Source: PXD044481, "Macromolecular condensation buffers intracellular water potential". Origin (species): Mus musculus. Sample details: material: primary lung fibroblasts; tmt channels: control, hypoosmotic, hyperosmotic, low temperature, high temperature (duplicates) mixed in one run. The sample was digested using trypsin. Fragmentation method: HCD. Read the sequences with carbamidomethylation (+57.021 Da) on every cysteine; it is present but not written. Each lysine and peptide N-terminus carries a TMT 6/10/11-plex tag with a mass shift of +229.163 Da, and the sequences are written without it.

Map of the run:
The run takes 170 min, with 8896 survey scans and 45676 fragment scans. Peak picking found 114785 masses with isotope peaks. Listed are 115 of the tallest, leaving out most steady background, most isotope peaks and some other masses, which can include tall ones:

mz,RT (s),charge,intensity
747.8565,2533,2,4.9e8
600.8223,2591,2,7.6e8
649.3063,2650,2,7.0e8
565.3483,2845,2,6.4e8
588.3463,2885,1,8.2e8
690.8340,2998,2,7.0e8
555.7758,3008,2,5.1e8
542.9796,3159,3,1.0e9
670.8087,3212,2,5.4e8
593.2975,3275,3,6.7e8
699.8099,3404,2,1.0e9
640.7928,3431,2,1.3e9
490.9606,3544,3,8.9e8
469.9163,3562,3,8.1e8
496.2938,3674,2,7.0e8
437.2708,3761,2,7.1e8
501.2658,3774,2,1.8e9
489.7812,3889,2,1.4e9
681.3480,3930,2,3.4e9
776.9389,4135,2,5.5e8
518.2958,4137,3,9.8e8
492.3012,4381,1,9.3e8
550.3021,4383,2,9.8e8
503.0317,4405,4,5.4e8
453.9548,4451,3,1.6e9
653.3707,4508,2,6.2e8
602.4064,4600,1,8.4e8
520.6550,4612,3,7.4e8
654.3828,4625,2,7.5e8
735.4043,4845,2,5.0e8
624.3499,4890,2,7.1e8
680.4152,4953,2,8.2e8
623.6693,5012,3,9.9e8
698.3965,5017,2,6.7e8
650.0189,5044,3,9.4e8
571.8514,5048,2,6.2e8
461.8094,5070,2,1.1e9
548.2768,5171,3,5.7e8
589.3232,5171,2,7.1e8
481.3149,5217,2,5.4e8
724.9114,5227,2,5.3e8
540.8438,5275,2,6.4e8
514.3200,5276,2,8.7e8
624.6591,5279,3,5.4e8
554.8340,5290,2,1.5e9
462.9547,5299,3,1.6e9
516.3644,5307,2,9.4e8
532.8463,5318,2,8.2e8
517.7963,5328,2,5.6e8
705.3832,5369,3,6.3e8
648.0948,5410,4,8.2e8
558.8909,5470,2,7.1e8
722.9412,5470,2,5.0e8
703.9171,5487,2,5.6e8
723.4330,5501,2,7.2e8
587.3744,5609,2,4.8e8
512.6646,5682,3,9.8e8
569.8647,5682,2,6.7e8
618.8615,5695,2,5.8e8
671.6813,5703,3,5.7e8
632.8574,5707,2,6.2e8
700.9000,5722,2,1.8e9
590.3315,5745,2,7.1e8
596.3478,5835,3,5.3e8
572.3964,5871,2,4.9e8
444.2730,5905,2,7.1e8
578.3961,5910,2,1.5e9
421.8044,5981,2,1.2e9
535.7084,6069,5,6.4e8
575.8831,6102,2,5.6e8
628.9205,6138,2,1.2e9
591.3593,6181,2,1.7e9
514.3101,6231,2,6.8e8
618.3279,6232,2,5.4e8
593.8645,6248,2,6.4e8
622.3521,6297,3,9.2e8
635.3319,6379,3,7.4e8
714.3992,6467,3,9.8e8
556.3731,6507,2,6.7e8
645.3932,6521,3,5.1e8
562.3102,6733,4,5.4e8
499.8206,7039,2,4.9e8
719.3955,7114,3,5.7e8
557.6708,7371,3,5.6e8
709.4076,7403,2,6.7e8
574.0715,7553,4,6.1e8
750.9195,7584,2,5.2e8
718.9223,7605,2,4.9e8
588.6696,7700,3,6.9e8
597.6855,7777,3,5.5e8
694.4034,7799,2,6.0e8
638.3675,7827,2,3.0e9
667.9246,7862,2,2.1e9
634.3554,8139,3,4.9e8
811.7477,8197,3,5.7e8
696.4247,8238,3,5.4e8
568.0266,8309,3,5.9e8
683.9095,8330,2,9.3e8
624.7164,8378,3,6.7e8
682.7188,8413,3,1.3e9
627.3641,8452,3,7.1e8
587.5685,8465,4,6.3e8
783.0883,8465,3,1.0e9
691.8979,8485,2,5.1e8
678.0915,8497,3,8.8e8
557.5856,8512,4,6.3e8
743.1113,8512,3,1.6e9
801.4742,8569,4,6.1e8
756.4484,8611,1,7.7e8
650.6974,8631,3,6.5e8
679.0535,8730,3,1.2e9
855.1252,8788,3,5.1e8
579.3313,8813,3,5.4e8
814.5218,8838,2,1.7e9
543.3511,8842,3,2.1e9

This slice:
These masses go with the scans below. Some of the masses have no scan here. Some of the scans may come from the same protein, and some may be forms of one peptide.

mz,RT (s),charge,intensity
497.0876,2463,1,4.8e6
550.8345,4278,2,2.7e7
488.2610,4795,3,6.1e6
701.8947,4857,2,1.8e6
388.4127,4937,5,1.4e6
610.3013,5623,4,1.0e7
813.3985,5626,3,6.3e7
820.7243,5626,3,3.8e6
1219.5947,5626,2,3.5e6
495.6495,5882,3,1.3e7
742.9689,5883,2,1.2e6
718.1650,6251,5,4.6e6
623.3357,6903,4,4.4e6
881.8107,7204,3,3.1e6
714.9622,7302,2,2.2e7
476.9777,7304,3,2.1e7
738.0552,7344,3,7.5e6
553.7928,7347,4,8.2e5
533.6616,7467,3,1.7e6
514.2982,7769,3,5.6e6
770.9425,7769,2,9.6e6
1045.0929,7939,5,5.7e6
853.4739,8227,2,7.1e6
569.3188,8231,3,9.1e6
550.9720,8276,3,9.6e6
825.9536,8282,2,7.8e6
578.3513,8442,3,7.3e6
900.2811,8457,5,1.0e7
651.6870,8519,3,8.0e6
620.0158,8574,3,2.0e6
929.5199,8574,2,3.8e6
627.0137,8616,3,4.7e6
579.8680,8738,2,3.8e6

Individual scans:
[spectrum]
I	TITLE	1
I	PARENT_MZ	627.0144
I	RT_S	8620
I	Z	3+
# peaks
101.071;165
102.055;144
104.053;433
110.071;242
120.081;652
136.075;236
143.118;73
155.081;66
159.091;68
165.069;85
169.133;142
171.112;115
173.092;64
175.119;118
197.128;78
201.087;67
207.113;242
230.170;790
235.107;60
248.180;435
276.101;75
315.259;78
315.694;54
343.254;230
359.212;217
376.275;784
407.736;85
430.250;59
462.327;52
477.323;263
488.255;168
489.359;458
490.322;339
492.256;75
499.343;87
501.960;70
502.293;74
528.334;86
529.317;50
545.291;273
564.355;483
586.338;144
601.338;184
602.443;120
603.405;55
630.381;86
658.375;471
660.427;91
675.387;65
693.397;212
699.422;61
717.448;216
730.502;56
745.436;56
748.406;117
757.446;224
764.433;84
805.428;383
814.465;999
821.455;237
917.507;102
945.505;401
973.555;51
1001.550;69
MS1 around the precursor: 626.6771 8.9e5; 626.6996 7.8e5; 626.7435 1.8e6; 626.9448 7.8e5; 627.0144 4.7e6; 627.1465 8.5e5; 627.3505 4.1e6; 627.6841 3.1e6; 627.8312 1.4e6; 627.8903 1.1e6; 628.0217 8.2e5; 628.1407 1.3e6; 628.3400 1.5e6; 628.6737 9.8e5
First choice: EWLVGMLGAESTK (confidence 90%)
Ions assigned: 102.055 = imm. E; 104.053 = imm. M; 143.118 = int LG-CO; 159.091 = imm. W; 171.112 = int LG; 173.092 = int AE-CO; 201.087 = int AE; 230.170 = cleaved tag; 359.212 = b1; 376.275 = y1; 477.323 = y2; 545.291 = b2; 564.355 = y3; 630.381 = a3; 658.375 = b3; 675.387 = y4-H2O; 693.397 = y4; 757.446 = b4; 764.433 = y5; 814.465 = b5; 821.455 = y6; 917.507 = y7-NH3; 945.505 = b6

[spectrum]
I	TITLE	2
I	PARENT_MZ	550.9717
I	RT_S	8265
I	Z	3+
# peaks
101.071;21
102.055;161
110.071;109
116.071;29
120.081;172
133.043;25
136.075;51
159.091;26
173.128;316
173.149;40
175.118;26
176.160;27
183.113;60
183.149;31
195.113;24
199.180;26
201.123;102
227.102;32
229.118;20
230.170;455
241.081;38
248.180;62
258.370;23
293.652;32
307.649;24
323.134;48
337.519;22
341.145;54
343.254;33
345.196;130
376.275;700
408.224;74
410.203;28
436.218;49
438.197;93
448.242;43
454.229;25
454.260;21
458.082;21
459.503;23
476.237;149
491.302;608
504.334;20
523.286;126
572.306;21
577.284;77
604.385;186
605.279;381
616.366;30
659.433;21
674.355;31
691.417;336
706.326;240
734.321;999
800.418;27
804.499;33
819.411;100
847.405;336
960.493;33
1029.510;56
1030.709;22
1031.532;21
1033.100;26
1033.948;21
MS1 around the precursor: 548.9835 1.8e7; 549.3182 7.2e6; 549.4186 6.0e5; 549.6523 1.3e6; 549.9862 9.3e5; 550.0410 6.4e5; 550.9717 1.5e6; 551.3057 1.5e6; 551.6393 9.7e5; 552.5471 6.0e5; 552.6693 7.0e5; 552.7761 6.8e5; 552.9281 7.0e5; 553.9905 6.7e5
First choice: DMEELLSLDK (confidence 99%)
Ions assigned: 102.055 = imm. E; 173.128 = int LS-CO; 183.113 = int LS-H2O; 201.123 = int LS; 229.118 = int LD; 230.170 = cleaved tag; 345.196 = b1; 376.275 = y1; 448.242 = a2; 476.237 = b2; 491.302 = y2; 577.284 = a3; 604.385 = y3; 605.279 = b3; 691.417 = y4; 706.326 = a4; 734.321 = b4; 804.499 = y5; 819.411 = a5; 847.405 = b5; 960.493 = b6; 1029.510 = b7-H2O

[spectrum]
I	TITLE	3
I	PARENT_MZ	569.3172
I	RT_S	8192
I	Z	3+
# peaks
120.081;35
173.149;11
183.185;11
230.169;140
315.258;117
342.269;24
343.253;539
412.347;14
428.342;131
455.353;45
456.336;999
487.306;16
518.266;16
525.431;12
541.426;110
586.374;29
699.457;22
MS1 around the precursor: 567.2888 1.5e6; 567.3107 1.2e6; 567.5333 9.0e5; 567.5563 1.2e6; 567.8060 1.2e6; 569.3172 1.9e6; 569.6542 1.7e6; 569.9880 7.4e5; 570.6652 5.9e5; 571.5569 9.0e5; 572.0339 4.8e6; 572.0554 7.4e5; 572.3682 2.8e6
First choice: GLSVLLFNDGTQGR (confidence 90%)
Ions assigned: 120.081 = imm. F; 230.169 = cleaved tag; 487.306 = b3; 518.266 = y5; 586.374 = b4; 699.457 = b5

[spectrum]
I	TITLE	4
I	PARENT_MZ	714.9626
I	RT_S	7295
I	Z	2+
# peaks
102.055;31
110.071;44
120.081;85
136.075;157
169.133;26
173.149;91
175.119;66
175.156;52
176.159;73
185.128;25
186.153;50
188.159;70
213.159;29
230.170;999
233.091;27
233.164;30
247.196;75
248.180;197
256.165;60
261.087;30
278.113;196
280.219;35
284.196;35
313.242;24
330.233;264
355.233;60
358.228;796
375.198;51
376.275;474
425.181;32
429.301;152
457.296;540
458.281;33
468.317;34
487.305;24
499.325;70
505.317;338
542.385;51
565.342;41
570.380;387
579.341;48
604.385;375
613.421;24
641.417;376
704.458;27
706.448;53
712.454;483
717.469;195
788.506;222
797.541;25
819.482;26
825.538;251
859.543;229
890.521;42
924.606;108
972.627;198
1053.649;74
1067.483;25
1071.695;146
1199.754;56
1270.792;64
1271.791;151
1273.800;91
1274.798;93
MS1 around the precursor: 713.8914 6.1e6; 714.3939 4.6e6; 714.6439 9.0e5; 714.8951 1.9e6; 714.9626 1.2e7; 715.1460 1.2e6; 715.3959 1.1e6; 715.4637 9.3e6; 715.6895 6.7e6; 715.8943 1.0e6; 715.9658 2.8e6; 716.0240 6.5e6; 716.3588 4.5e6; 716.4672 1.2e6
First choice: QVLAAIVEK (confidence 99%)
Ions assigned: 102.055 = imm. E; 185.128 = int LA; 213.159 = int VL; 230.170 = cleaved tag; 256.165 = int LAA; 284.196 = int VLA; 330.233 = a1; 355.233 = int VLAA; 358.228 = b1; 376.275 = y1; 429.301 = a2; 457.296 = b2; 487.305 = y2-H2O; 505.317 = y2; 542.385 = a3; 570.380 = b3; 604.385 = y3; 613.421 = a4; 641.417 = b4; 706.448 = prec-NH3^2; 712.454 = b5; 717.469 = y4; 788.506 = y5; 797.541 = a6; 825.538 = b6; 859.543 = y6; 924.606 = b7; 972.627 = y7; 1053.649 = b8; 1071.695 = y8

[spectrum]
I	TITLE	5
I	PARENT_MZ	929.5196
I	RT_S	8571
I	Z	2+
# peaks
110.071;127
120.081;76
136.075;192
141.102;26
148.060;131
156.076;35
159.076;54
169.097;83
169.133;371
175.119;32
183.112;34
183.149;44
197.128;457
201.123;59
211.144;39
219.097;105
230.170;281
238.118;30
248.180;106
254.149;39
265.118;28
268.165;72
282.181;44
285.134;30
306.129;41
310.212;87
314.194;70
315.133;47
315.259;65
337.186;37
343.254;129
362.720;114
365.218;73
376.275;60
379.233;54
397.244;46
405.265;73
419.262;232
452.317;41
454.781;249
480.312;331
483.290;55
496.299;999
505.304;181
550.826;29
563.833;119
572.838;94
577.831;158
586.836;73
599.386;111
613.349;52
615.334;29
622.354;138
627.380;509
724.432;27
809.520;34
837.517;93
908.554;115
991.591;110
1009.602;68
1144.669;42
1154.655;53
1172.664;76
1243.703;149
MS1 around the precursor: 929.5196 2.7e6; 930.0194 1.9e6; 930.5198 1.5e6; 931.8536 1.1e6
First choice: IHFPLATYAPVISAE (confidence 99%)
Ions assigned: 110.071 = imm. H; 120.081 = imm. F; 136.075 = imm. Y; 141.102 = int AP-CO; 148.060 = y1; 159.076 = int SA; 169.097 = int AP; 169.133 = int PV-CO; 183.112 = int IS-H2O; 183.149 = int PL-CO; 197.128 = int PV; 201.123 = int IS; 211.144 = int PL; 219.097 = y2; 230.170 = cleaved tag; 265.118 = int TY; 268.165 = int APV; 282.181 = int PLA; 285.134 = int HF; 306.129 = y3; 310.212 = int PVI; 315.259 = a1; 343.254 = b1; 397.244 = int PVIS; 452.317 = a2; 480.312 = b2; 496.299 = b7-H2O^2; 505.304 = b7^2; 577.831 = b8-H2O^2; 586.836 = b8^2; 599.386 = a3; 613.349 = b9-H2O^2; 615.334 = y6; 622.354 = b9^2; 627.380 = b3; 724.432 = b4; 809.520 = a5; 837.517 = b5; 908.554 = b6; 991.591 = b7-H2O; 1009.602 = b7; 1144.669 = a8; 1154.655 = b8-H2O; 1172.664 = b8; 1243.703 = b9

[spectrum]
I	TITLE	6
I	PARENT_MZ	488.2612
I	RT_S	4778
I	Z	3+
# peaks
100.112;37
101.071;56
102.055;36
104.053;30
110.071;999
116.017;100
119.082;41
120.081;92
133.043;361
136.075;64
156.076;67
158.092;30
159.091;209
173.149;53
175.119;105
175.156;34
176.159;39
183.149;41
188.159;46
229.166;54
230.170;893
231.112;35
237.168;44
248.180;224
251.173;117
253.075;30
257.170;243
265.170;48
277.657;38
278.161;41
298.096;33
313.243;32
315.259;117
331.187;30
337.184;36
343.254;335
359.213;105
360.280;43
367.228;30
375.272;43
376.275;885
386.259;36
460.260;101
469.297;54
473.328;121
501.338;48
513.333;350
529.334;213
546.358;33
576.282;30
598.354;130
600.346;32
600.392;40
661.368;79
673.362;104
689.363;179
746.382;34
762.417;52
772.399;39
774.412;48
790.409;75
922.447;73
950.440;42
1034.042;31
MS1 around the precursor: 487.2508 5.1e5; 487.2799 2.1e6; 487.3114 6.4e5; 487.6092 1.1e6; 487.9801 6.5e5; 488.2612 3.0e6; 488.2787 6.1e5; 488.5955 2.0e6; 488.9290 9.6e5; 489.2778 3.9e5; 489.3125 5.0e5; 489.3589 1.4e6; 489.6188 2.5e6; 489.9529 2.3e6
First choice: LWCTCHK (confidence 99%)
Ions assigned: 110.071 = imm. H; 133.043 = imm. C(cam); 159.091 = imm. W; 230.170 = cleaved tag; 257.170 = y2^2; 298.096 = int CH; 315.259 = a1; 337.184 = y3^2; 343.254 = b1; 376.275 = y1; 501.338 = a2; 513.333 = y2; 529.334 = b2; 661.368 = a3; 673.362 = y3; 689.363 = b3; 762.417 = a4; 772.399 = b4-H2O; 774.412 = y4; 790.409 = b4; 922.447 = a5; 950.440 = b5

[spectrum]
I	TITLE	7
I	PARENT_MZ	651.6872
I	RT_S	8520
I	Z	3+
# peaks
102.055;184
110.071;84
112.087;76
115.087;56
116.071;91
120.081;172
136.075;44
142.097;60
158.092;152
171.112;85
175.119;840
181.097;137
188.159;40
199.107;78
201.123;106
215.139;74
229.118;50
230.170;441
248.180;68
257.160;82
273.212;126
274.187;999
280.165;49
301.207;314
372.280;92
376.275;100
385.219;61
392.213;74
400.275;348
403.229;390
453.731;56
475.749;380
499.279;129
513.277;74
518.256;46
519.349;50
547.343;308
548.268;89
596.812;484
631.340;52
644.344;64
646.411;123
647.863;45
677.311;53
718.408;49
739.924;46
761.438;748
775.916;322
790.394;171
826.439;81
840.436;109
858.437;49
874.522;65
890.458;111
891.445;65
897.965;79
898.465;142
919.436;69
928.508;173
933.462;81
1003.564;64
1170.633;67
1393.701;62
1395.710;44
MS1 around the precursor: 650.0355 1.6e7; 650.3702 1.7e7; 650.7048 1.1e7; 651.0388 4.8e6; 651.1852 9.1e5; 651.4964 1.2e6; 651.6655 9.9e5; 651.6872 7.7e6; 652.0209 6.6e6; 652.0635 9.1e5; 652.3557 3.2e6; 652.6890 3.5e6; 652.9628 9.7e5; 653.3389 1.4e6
First choice: AVFVDLEPTVIDEVR with a sodium ion in place of a proton (+21.982 Da) (unlocalised) (confidence 90%)
Ions assigned: 102.055 = imm. E; 112.087 = imm. R-NH3; 120.081 = imm. F; 158.092 = y1-NH3; 171.112 = int PT-CO; 175.119 = y1; 181.097 = int PT-H2O; 199.107 = int PT; 201.123 = int TV; 229.118 = int DL; 230.170 = cleaved tag; 257.160 = y2-NH3; 273.212 = a1; 274.187 = y2; 301.207 = b1; 372.280 = a2; 385.219 = y3-H2O; 400.275 = b2; 403.229 = y3; 518.256 = y4; 519.349 = a3; 547.343 = b3; 596.812 = y10^2; 631.340 = y5; 646.411 = b4; 761.438 = b5; 874.522 = b6; 928.508 = y8

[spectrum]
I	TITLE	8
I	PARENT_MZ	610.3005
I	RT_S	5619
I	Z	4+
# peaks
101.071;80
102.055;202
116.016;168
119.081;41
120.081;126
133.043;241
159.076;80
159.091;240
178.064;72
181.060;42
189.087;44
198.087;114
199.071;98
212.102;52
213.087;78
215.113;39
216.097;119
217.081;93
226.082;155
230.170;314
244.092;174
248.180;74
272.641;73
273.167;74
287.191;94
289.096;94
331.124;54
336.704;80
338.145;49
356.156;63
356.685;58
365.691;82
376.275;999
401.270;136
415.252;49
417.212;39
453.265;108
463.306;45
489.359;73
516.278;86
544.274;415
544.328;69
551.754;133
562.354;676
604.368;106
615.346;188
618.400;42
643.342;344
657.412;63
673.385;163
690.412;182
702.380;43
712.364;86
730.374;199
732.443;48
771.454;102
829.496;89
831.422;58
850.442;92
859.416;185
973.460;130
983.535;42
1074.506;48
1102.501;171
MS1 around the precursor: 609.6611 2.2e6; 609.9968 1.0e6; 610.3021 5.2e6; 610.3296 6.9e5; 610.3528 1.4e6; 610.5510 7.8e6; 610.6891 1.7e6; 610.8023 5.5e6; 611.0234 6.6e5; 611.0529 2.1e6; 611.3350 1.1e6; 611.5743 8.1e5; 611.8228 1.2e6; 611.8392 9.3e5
First choice: GPCVSENEIGTGGTCQWK (confidence 99%)
Ions assigned: 101.071 = imm. Q; 102.055 = imm. E; 133.043 = imm. C(cam); 159.076 = int GT; 159.091 = imm. W; 189.087 = int SE-CO; 198.087 = int GTG-H2O; 199.071 = int SE-H2O; 216.097 = int GTG; 217.081 = int SE; 226.082 = int EN-H2O; 230.170 = cleaved tag; 244.092 = int EN; 273.167 = y2-NH3^2; 287.191 = b1; 289.096 = int CQ; 331.124 = int SEN; 376.275 = y1; 417.212 = y4-NH3^2; 516.278 = a3; 544.274 = b3; 562.354 = y2; 615.346 = a4; 643.342 = b4; 673.385 = y3-NH3; 690.412 = y3; 702.380 = a5; 712.364 = b5-H2O; 730.374 = b5; 831.422 = a6; 850.442 = y4; 859.416 = b6; 973.460 = b7; 1074.506 = a8; 1102.501 = b8

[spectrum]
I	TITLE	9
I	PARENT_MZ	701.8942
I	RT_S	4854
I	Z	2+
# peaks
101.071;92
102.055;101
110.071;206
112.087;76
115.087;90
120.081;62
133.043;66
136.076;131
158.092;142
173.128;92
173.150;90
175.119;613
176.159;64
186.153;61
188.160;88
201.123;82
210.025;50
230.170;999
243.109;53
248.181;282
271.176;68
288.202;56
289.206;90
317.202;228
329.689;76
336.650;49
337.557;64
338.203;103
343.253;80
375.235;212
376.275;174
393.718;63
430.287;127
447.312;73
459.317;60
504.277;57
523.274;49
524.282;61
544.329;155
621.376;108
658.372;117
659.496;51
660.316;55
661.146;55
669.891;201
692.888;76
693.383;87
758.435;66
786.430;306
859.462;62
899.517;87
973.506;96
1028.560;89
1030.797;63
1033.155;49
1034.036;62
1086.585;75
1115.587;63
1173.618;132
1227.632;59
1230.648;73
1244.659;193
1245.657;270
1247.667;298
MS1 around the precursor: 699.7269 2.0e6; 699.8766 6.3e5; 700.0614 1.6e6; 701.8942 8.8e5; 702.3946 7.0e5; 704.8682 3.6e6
First choice: SLNNQIESIR (confidence 99%)
Ions assigned: 101.071 = imm. Q; 102.055 = imm. E; 112.087 = imm. R-NH3; 158.092 = y1-NH3; 175.119 = y1; 230.170 = cleaved tag; 271.176 = y2-NH3; 288.202 = y2; 289.206 = a1; 317.202 = b1; 375.235 = y3; 430.287 = b2; 504.277 = y4; 544.329 = b3; 658.372 = b4; 692.888 = prec-H2O^2; 693.383 = prec-NH3^2; 758.435 = a5; 786.430 = b5; 859.462 = y7; 899.517 = b6; 973.506 = y8; 1028.560 = b7; 1086.585 = y9; 1115.587 = b8

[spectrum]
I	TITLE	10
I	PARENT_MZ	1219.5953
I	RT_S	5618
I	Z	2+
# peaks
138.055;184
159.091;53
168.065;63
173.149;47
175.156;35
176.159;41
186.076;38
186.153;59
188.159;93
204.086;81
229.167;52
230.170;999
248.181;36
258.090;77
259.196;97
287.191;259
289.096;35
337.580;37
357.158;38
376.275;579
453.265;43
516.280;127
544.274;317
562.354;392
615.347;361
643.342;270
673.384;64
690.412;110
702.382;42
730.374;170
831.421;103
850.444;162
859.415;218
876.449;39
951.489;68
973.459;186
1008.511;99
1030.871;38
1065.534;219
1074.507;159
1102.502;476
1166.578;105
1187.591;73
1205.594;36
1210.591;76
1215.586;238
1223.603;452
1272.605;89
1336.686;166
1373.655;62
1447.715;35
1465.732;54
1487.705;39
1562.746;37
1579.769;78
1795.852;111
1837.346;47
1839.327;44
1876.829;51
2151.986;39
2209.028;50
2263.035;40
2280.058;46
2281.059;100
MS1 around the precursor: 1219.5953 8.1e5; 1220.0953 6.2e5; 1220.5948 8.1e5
Same neutral mass as scan 8, in a different charge state and at about the same time. Shared peaks include scan 8's b5, b6, b7, b8, y1, y2, y3 and y4.
First choice: GPCVSENEIGTGGTCQWK (confidence 99%)
Ions assigned: 159.091 = imm. W; 230.170 = cleaved tag; 258.090 = int PC; 259.196 = a1; 287.191 = b1; 289.096 = int CQ; 357.158 = int PCV; 376.275 = y1; 516.280 = a3; 544.274 = b3; 562.354 = y2; 615.347 = a4; 643.342 = b4; 673.384 = y3-NH3; 690.412 = y3; 702.382 = a5; 730.374 = b5; 831.421 = a6; 850.444 = y4; 859.415 = b6; 951.489 = y5; 973.459 = b7; 1008.511 = y6; 1065.534 = y7; 1074.507 = a8; 1102.502 = b8; 1166.578 = y8; 1187.591 = a9; 1205.594 = y9-H2O; 1210.591 = prec-H2O^2; 1215.586 = b9; 1223.603 = y9; 1272.605 = b10; 1336.686 = y10; 1373.655 = b11; 1447.715 = y11-H2O; 1465.732 = y11; 1487.705 = b13; 1562.746 = y12-NH3; 1579.769 = y12; 1795.852 = y14; 1876.829 = b16; 2151.986 = y17

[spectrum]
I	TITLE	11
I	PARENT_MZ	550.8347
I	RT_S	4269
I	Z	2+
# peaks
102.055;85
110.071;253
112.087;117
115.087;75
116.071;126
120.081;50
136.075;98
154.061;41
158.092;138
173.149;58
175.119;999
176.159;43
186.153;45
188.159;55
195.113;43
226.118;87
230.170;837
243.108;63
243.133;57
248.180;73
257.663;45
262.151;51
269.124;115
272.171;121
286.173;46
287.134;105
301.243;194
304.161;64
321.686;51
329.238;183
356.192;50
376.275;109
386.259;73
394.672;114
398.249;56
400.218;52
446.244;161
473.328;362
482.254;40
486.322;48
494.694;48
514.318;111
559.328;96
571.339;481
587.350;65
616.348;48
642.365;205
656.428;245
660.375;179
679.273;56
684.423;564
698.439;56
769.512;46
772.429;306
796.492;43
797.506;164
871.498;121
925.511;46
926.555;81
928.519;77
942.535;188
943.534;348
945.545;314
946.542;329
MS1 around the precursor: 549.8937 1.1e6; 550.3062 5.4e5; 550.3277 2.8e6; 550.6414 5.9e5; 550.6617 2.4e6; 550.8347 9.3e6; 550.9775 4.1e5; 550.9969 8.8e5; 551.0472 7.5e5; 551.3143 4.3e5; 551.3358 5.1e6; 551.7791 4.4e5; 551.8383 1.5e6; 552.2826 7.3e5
First choice: VGQGLIER (confidence 99%)
Ions assigned: 102.055 = imm. E; 112.087 = imm. R-NH3; 158.092 = y1-NH3; 175.119 = y1; 230.170 = cleaved tag; 243.108 = int GQG; 287.134 = y2-NH3; 301.243 = a1; 304.161 = y2; 329.238 = b1; 356.192 = int GQGL; 386.259 = b2; 400.218 = y3-NH3; 486.322 = a3; 514.318 = b3; 571.339 = b4; 587.350 = y5; 656.428 = a5; 684.423 = b5; 769.512 = a6; 772.429 = y7; 797.506 = b6; 926.555 = b7

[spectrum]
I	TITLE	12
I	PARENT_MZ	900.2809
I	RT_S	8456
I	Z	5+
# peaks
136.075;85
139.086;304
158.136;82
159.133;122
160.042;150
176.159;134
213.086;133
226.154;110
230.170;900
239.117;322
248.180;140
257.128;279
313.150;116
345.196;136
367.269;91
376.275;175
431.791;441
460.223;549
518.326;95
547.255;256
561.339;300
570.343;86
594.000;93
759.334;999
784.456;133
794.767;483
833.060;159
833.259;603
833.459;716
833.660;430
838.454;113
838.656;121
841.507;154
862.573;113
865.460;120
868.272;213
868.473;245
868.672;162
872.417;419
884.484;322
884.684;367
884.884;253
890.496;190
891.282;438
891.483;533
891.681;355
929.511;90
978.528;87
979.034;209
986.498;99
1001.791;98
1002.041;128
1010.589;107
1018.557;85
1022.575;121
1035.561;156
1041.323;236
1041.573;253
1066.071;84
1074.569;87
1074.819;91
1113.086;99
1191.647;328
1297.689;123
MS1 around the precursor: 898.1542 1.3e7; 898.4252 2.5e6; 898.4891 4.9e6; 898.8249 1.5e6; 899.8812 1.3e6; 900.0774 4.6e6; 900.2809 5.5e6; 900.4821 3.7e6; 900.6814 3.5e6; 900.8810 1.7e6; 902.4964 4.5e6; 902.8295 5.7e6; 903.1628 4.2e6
First choice: unknown

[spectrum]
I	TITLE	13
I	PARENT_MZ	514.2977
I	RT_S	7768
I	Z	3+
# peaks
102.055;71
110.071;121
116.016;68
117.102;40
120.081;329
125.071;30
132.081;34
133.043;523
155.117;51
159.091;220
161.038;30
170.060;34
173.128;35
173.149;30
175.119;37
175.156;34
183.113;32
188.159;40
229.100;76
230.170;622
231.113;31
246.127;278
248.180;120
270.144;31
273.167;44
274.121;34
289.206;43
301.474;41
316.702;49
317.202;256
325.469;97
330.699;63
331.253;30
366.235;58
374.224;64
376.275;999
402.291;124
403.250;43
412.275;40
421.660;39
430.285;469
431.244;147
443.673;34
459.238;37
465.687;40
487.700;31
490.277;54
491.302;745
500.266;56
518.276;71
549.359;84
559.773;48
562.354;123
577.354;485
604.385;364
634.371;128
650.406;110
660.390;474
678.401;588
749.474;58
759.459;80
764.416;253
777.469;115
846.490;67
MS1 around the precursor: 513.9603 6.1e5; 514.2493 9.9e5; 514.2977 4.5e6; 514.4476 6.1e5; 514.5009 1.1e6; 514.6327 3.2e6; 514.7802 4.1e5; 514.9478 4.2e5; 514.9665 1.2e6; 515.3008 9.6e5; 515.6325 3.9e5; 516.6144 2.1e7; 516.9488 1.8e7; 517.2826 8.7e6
First choice: SIFTVCLDK (confidence 99%)
Ions assigned: 120.081 = imm. F; 133.043 = imm. C(cam); 230.170 = cleaved tag; 246.127 = int CL-CO; 274.121 = int CL; 289.206 = a1; 317.202 = b1; 376.275 = y1; 402.291 = a2; 412.275 = b2-H2O; 430.285 = b2; 491.302 = y2; 549.359 = a3; 577.354 = b3; 604.385 = y3; 650.406 = a4; 660.390 = b4-H2O; 678.401 = b4; 749.474 = a5; 759.459 = b5-H2O; 764.416 = y4; 777.469 = b5

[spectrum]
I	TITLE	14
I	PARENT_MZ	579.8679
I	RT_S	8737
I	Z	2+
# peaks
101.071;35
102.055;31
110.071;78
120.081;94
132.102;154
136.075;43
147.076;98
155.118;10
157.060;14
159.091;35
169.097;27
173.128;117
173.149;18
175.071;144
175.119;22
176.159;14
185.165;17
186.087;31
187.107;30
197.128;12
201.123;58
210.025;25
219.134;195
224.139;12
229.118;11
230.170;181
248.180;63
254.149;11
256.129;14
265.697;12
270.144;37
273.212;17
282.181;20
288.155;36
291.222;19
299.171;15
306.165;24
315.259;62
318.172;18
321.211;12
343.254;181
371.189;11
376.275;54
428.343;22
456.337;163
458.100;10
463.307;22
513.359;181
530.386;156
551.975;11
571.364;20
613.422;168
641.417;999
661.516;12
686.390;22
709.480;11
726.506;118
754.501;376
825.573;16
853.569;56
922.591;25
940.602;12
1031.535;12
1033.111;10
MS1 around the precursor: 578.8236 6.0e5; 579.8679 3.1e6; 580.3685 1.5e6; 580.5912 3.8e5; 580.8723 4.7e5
First choice: LIGQIVSSI (confidence 99%)
Ions assigned: 101.071 = imm. Q; 132.102 = y1; 147.076 = int SS-CO; 157.060 = int SS-H2O; 169.097 = int VS-H2O; 175.071 = int SS; 186.087 = int GQ; 187.107 = int VS; 201.123 = y2-H2O; 219.134 = y2; 230.170 = cleaved tag; 288.155 = y3-H2O; 299.171 = int IGQ; 306.165 = y3; 315.259 = a1; 343.254 = b1; 428.343 = a2; 456.337 = b2; 513.359 = b3; 613.422 = a4; 641.417 = b4; 726.506 = a5; 754.501 = b5; 825.573 = a6; 853.569 = b6; 922.591 = b7-H2O; 940.602 = b7

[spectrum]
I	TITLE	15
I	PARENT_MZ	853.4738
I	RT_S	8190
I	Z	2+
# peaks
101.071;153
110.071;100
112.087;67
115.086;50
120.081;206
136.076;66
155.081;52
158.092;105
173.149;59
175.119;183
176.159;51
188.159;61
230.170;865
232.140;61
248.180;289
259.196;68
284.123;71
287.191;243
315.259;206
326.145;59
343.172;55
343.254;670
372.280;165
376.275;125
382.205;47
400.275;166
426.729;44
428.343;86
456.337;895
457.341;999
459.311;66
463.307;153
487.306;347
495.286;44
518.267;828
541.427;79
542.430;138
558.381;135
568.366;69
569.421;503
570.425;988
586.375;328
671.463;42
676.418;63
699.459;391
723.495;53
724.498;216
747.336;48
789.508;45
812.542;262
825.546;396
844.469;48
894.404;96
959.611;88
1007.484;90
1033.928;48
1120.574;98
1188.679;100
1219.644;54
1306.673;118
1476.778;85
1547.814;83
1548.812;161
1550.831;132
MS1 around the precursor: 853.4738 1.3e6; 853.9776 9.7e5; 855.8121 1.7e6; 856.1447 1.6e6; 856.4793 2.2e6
Same neutral mass as scan 3, in a different charge state and at about the same time. Recurring here: that scan's b3, b4, b5 and y5.
First choice: GLSVLLFNDGTQGR (confidence 99%)
Ions assigned: 101.071 = imm. Q; 112.087 = imm. R-NH3; 120.081 = imm. F; 158.092 = y1-NH3; 175.119 = y1; 230.170 = cleaved tag; 232.140 = y2; 259.196 = a1; 287.191 = b1; 343.172 = y3-NH3; 372.280 = a2; 400.275 = b2; 459.311 = a3; 487.306 = b3; 518.267 = y5; 558.381 = a4; 568.366 = b4-H2O; 586.375 = b4; 671.463 = a5; 699.459 = b5; 747.336 = y7; 812.542 = b6; 844.469 = prec-H2O^2; 894.404 = y8; 959.611 = b7; 1007.484 = y9; 1120.574 = y10; 1188.679 = b9; 1219.644 = y11; 1306.673 = y12

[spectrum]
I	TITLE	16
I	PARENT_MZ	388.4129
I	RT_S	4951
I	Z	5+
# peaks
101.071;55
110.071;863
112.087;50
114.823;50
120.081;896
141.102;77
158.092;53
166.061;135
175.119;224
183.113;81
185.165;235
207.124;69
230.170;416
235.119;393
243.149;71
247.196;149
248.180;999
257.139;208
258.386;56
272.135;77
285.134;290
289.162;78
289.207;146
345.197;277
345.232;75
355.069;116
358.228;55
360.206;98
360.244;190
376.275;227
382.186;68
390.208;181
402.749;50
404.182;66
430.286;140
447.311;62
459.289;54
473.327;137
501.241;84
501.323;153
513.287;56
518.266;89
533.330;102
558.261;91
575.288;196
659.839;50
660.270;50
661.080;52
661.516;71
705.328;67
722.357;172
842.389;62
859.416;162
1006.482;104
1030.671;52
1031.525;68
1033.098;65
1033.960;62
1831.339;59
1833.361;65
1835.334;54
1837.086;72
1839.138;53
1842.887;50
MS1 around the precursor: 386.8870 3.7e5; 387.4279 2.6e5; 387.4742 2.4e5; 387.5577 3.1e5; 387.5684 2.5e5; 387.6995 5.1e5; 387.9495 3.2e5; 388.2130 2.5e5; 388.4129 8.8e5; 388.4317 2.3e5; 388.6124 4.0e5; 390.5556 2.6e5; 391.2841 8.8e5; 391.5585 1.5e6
First choice: VLSAPPHFHFGQTNR picked at isotope +1 (confidence 99%)
Ions assigned: 101.071 = imm. Q; 110.071 = imm. H; 112.087 = imm. R-NH3; 120.081 = imm. F; 158.092 = y1-NH3; 175.119 = y1; 230.170 = cleaved tag; 272.135 = y2-NH3; 289.162 = y2; 382.186 = int PHF; 390.208 = y3; 501.241 = y4-NH3; 518.266 = y4; 558.261 = y5-NH3; 575.288 = y5; 705.328 = y6-NH3; 722.357 = y6; 842.389 = y7-NH3; 859.416 = y7; 1006.482 = y8

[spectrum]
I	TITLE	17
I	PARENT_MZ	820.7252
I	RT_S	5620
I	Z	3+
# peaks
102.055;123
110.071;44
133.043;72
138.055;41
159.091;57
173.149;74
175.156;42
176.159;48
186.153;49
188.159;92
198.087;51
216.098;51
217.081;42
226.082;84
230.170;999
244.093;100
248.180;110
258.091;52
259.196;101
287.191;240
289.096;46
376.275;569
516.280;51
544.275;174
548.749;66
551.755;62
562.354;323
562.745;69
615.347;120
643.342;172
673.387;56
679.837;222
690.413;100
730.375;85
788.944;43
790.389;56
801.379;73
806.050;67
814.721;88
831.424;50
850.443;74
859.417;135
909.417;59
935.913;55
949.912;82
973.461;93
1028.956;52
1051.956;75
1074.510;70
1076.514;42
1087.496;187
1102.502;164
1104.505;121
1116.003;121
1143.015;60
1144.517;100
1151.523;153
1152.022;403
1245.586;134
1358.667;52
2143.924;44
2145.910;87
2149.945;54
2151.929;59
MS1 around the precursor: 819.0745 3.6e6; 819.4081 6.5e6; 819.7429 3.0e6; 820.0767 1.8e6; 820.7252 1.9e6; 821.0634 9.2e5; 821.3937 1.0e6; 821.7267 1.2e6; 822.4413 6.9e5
First choice: no peptide assigned

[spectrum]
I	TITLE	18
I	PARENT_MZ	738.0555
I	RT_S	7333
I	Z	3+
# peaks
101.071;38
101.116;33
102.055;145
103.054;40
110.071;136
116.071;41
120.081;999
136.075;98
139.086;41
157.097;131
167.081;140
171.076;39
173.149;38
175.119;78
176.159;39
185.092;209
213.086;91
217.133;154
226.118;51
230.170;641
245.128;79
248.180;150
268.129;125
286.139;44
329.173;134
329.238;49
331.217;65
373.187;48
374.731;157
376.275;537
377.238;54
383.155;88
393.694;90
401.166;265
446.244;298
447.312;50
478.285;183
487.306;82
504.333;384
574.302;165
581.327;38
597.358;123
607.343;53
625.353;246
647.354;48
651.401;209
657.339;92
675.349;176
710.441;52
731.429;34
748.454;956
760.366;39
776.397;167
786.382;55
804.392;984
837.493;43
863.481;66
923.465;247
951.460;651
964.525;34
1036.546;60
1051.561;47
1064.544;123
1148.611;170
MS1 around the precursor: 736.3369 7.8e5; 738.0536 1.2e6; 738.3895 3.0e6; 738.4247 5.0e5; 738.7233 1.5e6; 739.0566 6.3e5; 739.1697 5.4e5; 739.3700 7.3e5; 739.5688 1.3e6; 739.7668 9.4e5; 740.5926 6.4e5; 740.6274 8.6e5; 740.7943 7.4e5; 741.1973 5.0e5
First choice: TDQTEFIPSTDPFQK (confidence 99%)
Ions assigned: 101.071 = imm. Q; 102.055 = imm. E; 120.081 = imm. F; 157.097 = int PS-CO; 167.081 = int PS-H2O; 185.092 = int PS; 213.086 = int DP; 217.133 = int PF-CO; 230.170 = cleaved tag; 245.128 = int PF; 268.129 = int PST-H2O; 286.139 = int PST; 331.217 = b1; 373.187 = int PFQ; 374.731 = y4^2; 376.275 = y1; 401.166 = int PSTD; 446.244 = b2; 487.306 = y2-NH3; 504.333 = y2; 574.302 = b3; 647.354 = a4; 651.401 = y3; 657.339 = b4-H2O; 675.349 = b4; 731.429 = y4-NH3; 748.454 = y4; 776.397 = a5; 786.382 = b5-H2O; 804.392 = b5; 863.481 = y5; 923.465 = a6; 951.460 = b6; 964.525 = y6; 1036.546 = a7; 1051.561 = y7; 1064.544 = b7; 1148.611 = y8

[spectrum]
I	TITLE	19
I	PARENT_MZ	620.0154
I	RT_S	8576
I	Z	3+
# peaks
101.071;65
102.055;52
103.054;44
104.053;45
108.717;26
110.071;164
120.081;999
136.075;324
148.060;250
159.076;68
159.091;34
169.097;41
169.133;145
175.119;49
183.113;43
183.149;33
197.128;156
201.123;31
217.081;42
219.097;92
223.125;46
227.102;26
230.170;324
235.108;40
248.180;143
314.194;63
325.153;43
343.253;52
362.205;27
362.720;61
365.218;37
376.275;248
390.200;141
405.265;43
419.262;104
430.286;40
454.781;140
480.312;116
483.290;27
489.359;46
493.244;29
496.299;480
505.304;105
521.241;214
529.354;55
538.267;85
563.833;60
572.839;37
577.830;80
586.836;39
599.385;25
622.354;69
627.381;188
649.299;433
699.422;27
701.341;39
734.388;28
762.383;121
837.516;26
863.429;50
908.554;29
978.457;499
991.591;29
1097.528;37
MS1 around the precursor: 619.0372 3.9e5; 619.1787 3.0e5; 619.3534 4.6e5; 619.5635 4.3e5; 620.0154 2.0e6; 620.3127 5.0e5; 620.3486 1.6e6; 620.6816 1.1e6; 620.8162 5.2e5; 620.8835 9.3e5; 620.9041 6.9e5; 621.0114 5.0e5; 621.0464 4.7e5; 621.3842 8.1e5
The same neutral mass as scan 5, in a different charge state and at about the same time. The peaks in common include that scan's b3, b5, b6, b7^2, b8^2, b9^2, y1 and y2.
First choice: IHFPLATYAPVISAE (confidence 99%)
Ions assigned: 102.055 = imm. E; 110.071 = imm. H; 120.081 = imm. F; 136.075 = imm. Y; 148.060 = y1; 159.076 = int SA; 169.097 = int AP; 169.133 = int PV-CO; 183.113 = int IS-H2O; 197.128 = int PV; 201.123 = int IS; 219.097 = y2; 230.170 = cleaved tag; 235.108 = int YA; 314.194 = b3^2; 343.253 = b1; 362.720 = b4^2; 419.262 = b5^2; 454.781 = b6^2; 480.312 = b2; 496.299 = b7-H2O^2; 505.304 = b7^2; 577.830 = b8-H2O^2; 586.836 = b8^2; 599.385 = a3; 622.354 = b9^2; 627.381 = b3; 837.516 = b5; 908.554 = b6; 991.591 = b7-H2O

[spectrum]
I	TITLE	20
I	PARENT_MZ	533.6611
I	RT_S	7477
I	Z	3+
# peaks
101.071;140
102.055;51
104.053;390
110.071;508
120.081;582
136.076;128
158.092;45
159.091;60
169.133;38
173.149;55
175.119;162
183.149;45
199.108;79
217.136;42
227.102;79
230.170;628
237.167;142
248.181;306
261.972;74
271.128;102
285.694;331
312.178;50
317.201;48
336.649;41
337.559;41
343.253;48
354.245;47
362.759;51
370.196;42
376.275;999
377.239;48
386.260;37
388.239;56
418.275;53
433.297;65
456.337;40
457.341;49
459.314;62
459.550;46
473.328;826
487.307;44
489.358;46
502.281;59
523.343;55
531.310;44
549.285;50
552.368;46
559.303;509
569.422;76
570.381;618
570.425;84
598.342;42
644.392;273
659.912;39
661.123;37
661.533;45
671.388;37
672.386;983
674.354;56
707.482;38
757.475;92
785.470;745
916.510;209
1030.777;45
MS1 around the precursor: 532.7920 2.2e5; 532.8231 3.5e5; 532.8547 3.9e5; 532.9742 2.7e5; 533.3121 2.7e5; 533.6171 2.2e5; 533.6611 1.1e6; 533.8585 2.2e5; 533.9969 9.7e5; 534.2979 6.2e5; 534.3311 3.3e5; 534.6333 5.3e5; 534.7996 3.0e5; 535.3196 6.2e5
First choice: SANGLLMLPPK (confidence 99%)
Ions assigned: 104.053 = imm. M; 230.170 = cleaved tag; 237.167 = y2^2; 285.694 = y3^2; 317.201 = b1; 376.275 = y1; 388.239 = b2; 473.328 = y2; 502.281 = b3; 531.310 = a4; 552.368 = y3-H2O; 559.303 = b4; 570.381 = y3; 644.392 = a5; 672.386 = b5; 757.475 = a6; 785.470 = b6; 916.510 = b7

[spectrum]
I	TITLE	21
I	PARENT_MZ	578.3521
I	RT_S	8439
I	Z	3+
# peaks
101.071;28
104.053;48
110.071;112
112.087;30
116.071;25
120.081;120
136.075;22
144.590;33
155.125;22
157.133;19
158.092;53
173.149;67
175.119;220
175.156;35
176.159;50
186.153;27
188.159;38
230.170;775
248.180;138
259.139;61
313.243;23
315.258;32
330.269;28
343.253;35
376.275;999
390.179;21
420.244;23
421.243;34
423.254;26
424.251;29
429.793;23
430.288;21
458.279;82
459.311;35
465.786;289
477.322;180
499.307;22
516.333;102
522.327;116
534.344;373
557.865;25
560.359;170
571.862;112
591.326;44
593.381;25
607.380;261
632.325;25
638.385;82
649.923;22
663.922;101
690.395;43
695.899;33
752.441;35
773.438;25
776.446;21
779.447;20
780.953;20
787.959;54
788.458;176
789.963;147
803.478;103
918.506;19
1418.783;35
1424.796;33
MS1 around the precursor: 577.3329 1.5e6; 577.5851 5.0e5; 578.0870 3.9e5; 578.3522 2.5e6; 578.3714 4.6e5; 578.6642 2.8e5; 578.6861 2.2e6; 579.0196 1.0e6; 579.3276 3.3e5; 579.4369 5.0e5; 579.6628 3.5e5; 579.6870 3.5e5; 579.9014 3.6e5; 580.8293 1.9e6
First choice: LDKDIVALMTR (confidence 99%)
Ions assigned: 104.053 = imm. M; 112.087 = imm. R-NH3; 158.092 = y1-NH3; 175.119 = y1; 230.170 = cleaved tag; 259.139 = y2-NH3; 315.258 = a1; 343.253 = b1; 390.179 = y3-NH3; 430.288 = a2; 458.279 = b2; 465.786 = b4^2; 522.327 = b5^2; 571.862 = b6^2; 591.326 = y5; 607.380 = b7^2; 638.385 = y9^2; 663.922 = b8^2; 690.395 = y6; 695.899 = y10^2; 803.478 = y7; 918.506 = y8

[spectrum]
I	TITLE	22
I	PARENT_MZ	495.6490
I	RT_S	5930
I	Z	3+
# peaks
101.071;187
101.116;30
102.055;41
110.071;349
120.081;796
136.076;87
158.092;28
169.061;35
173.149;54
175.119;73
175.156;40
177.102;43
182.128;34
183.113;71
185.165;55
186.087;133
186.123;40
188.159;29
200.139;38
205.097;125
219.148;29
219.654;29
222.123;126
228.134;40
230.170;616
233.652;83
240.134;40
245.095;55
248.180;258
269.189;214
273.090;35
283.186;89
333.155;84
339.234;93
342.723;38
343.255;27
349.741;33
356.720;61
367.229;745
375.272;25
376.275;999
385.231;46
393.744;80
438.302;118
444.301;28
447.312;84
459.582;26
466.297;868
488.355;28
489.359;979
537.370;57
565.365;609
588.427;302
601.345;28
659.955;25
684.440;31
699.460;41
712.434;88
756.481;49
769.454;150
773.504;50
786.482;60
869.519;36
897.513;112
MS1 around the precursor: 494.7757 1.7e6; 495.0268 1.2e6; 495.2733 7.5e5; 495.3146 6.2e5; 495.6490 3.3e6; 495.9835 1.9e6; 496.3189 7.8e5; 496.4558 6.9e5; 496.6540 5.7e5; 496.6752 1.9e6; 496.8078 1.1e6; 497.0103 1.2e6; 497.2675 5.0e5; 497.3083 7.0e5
First choice: HVVFGQVIK (confidence 99%)
Ions assigned: 101.071 = imm. Q; 110.071 = imm. H; 120.081 = imm. F; 158.092 = int GQ-CO; 177.102 = int FG-CO; 186.087 = int GQ; 200.139 = int QV-CO; 205.097 = int FG; 228.134 = int QV; 230.170 = cleaved tag; 233.652 = b2^2; 283.186 = b3^2; 333.155 = int FGQ; 339.234 = a1; 356.720 = b4^2; 367.229 = b1; 376.275 = y1; 385.231 = b5^2; 438.302 = a2; 466.297 = b2; 489.359 = y2; 537.370 = a3; 565.365 = b3; 588.427 = y3; 684.440 = a4; 699.460 = y4-NH3; 712.434 = b4; 756.481 = y5-NH3; 769.454 = b5; 773.504 = y5; 869.519 = a6; 897.513 = b6

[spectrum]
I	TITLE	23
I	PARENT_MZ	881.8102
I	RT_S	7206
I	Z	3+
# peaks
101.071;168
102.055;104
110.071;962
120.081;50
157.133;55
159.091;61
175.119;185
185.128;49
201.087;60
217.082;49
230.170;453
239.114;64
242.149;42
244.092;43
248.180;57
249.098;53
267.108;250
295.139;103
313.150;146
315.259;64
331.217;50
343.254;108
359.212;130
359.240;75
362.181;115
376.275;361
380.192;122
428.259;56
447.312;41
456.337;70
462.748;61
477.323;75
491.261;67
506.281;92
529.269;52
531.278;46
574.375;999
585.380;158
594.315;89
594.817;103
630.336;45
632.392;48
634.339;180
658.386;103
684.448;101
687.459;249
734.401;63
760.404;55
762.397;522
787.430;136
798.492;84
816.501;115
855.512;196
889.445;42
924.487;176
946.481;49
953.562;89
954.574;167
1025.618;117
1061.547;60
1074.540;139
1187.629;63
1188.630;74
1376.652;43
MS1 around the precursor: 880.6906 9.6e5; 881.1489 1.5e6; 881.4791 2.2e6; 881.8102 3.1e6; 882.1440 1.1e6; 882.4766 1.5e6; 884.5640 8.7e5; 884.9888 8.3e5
First choice: LLEVNGVALQDAEHHEAVEALR picked at isotope +1 (confidence 99%)
Ions assigned: 101.071 = imm. Q; 102.055 = imm. E; 110.071 = imm. H; 175.119 = y1; 230.170 = cleaved tag; 315.259 = a1; 343.254 = b1; 359.240 = y3; 456.337 = b2; 462.748 = y8^2; 531.278 = y9^2; 585.380 = b3; 658.386 = y6; 684.448 = b4; 787.430 = y7; 798.492 = b5; 855.512 = b6; 924.487 = y8; 954.574 = b7; 1025.618 = b8; 1061.547 = y9; 1376.652 = y12

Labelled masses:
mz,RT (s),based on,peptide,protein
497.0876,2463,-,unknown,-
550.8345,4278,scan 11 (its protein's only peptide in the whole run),VGQGLIER,Trappc6b (rests on one peptide)
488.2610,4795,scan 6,LWCTCHK,Akr1e2
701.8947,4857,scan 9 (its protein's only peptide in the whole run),SLNNQIESIR,Col2a1 (rests on one peptide)
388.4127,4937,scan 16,VLSAPPHFHFGQTNR picked at isotope +1,Eef1g
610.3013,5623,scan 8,GPCVSENEIGTGGTCQWK,Sec23a
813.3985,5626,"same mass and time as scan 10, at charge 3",GPCVSENEIGTGGTCQWK,Sec23a
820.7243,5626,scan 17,unknown,-
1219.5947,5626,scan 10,GPCVSENEIGTGGTCQWK,Sec23a
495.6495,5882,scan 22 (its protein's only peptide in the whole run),HVVFGQVIK,Ppid (rests on one peptide)
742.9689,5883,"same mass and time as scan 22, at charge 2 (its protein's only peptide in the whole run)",HVVFGQVIK,Ppid (rests on one peptide)
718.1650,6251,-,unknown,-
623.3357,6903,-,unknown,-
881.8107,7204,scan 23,LLEVNGVALQDAEHHEAVEALR picked at isotope +1,Scrib
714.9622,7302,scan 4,QVLAAIVEK,Pgm3
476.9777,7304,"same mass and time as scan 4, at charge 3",QVLAAIVEK,Pgm3
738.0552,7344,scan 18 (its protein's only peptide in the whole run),TDQTEFIPSTDPFQK,Ccdc134 (rests on one peptide)
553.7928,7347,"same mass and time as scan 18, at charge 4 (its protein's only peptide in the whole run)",TDQTEFIPSTDPFQK,Ccdc134 (rests on one peptide)
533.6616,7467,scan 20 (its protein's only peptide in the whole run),SANGLLMLPPK,Gphn (rests on one peptide)
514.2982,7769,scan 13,SIFTVCLDK,Crat
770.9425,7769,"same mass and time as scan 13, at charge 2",SIFTVCLDK,Crat
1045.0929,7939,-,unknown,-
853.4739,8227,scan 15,GLSVLLFNDGTQGR,Pgm3
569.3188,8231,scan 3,GLSVLLFNDGTQGR,Pgm3
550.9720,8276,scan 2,DMEELLSLDK,Akr1e2
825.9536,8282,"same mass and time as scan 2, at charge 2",DMEELLSLDK,Akr1e2
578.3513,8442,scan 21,LDKDIVALMTR,Top2b
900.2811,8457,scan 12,unknown,-
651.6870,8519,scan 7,AVFVDLEPTVIDEVR with a sodium ion in place of a proton (+21.982 Da) (unlocalised),Tuba1a (or a close relative)
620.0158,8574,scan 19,IHFPLATYAPVISAE,Tuba1a (or a close relative)
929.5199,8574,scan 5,IHFPLATYAPVISAE,Tuba1a (or a close relative)
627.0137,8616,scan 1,EWLVGMLGAESTK,Top2b
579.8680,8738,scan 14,LIGQIVSSI,Tuba1a (or a close relative)

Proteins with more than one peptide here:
- Scans 1 and 21: 2 peptides of DNA topoisomerase 2-beta (Top2b, Q64511). These scans cover residues 240-250 and 1044-1056 of its 1612 residues.
- Scans 2 and 6: 2 peptides of 1,5-anhydro-D-fructose reductase (Akr1e2, Q9DCT1). These scans cover residues 70-76 and 270-279 of its 301 residues.
- Scans 3, 4 and 15: 2 peptides of Phosphoacetylglucosamine mutase (Pgm3, Q9CYR6). These scans cover residues 104-112 and 231-244 of its 542 residues.
- Scans 5, 7, 14 and 19: 3 peptides of Tubulin alpha-1A chain (Tuba1a, P68369). These scans cover residues 65-79, 230-238 and 265-279 of its 451 residues. Each could also come from a close relative.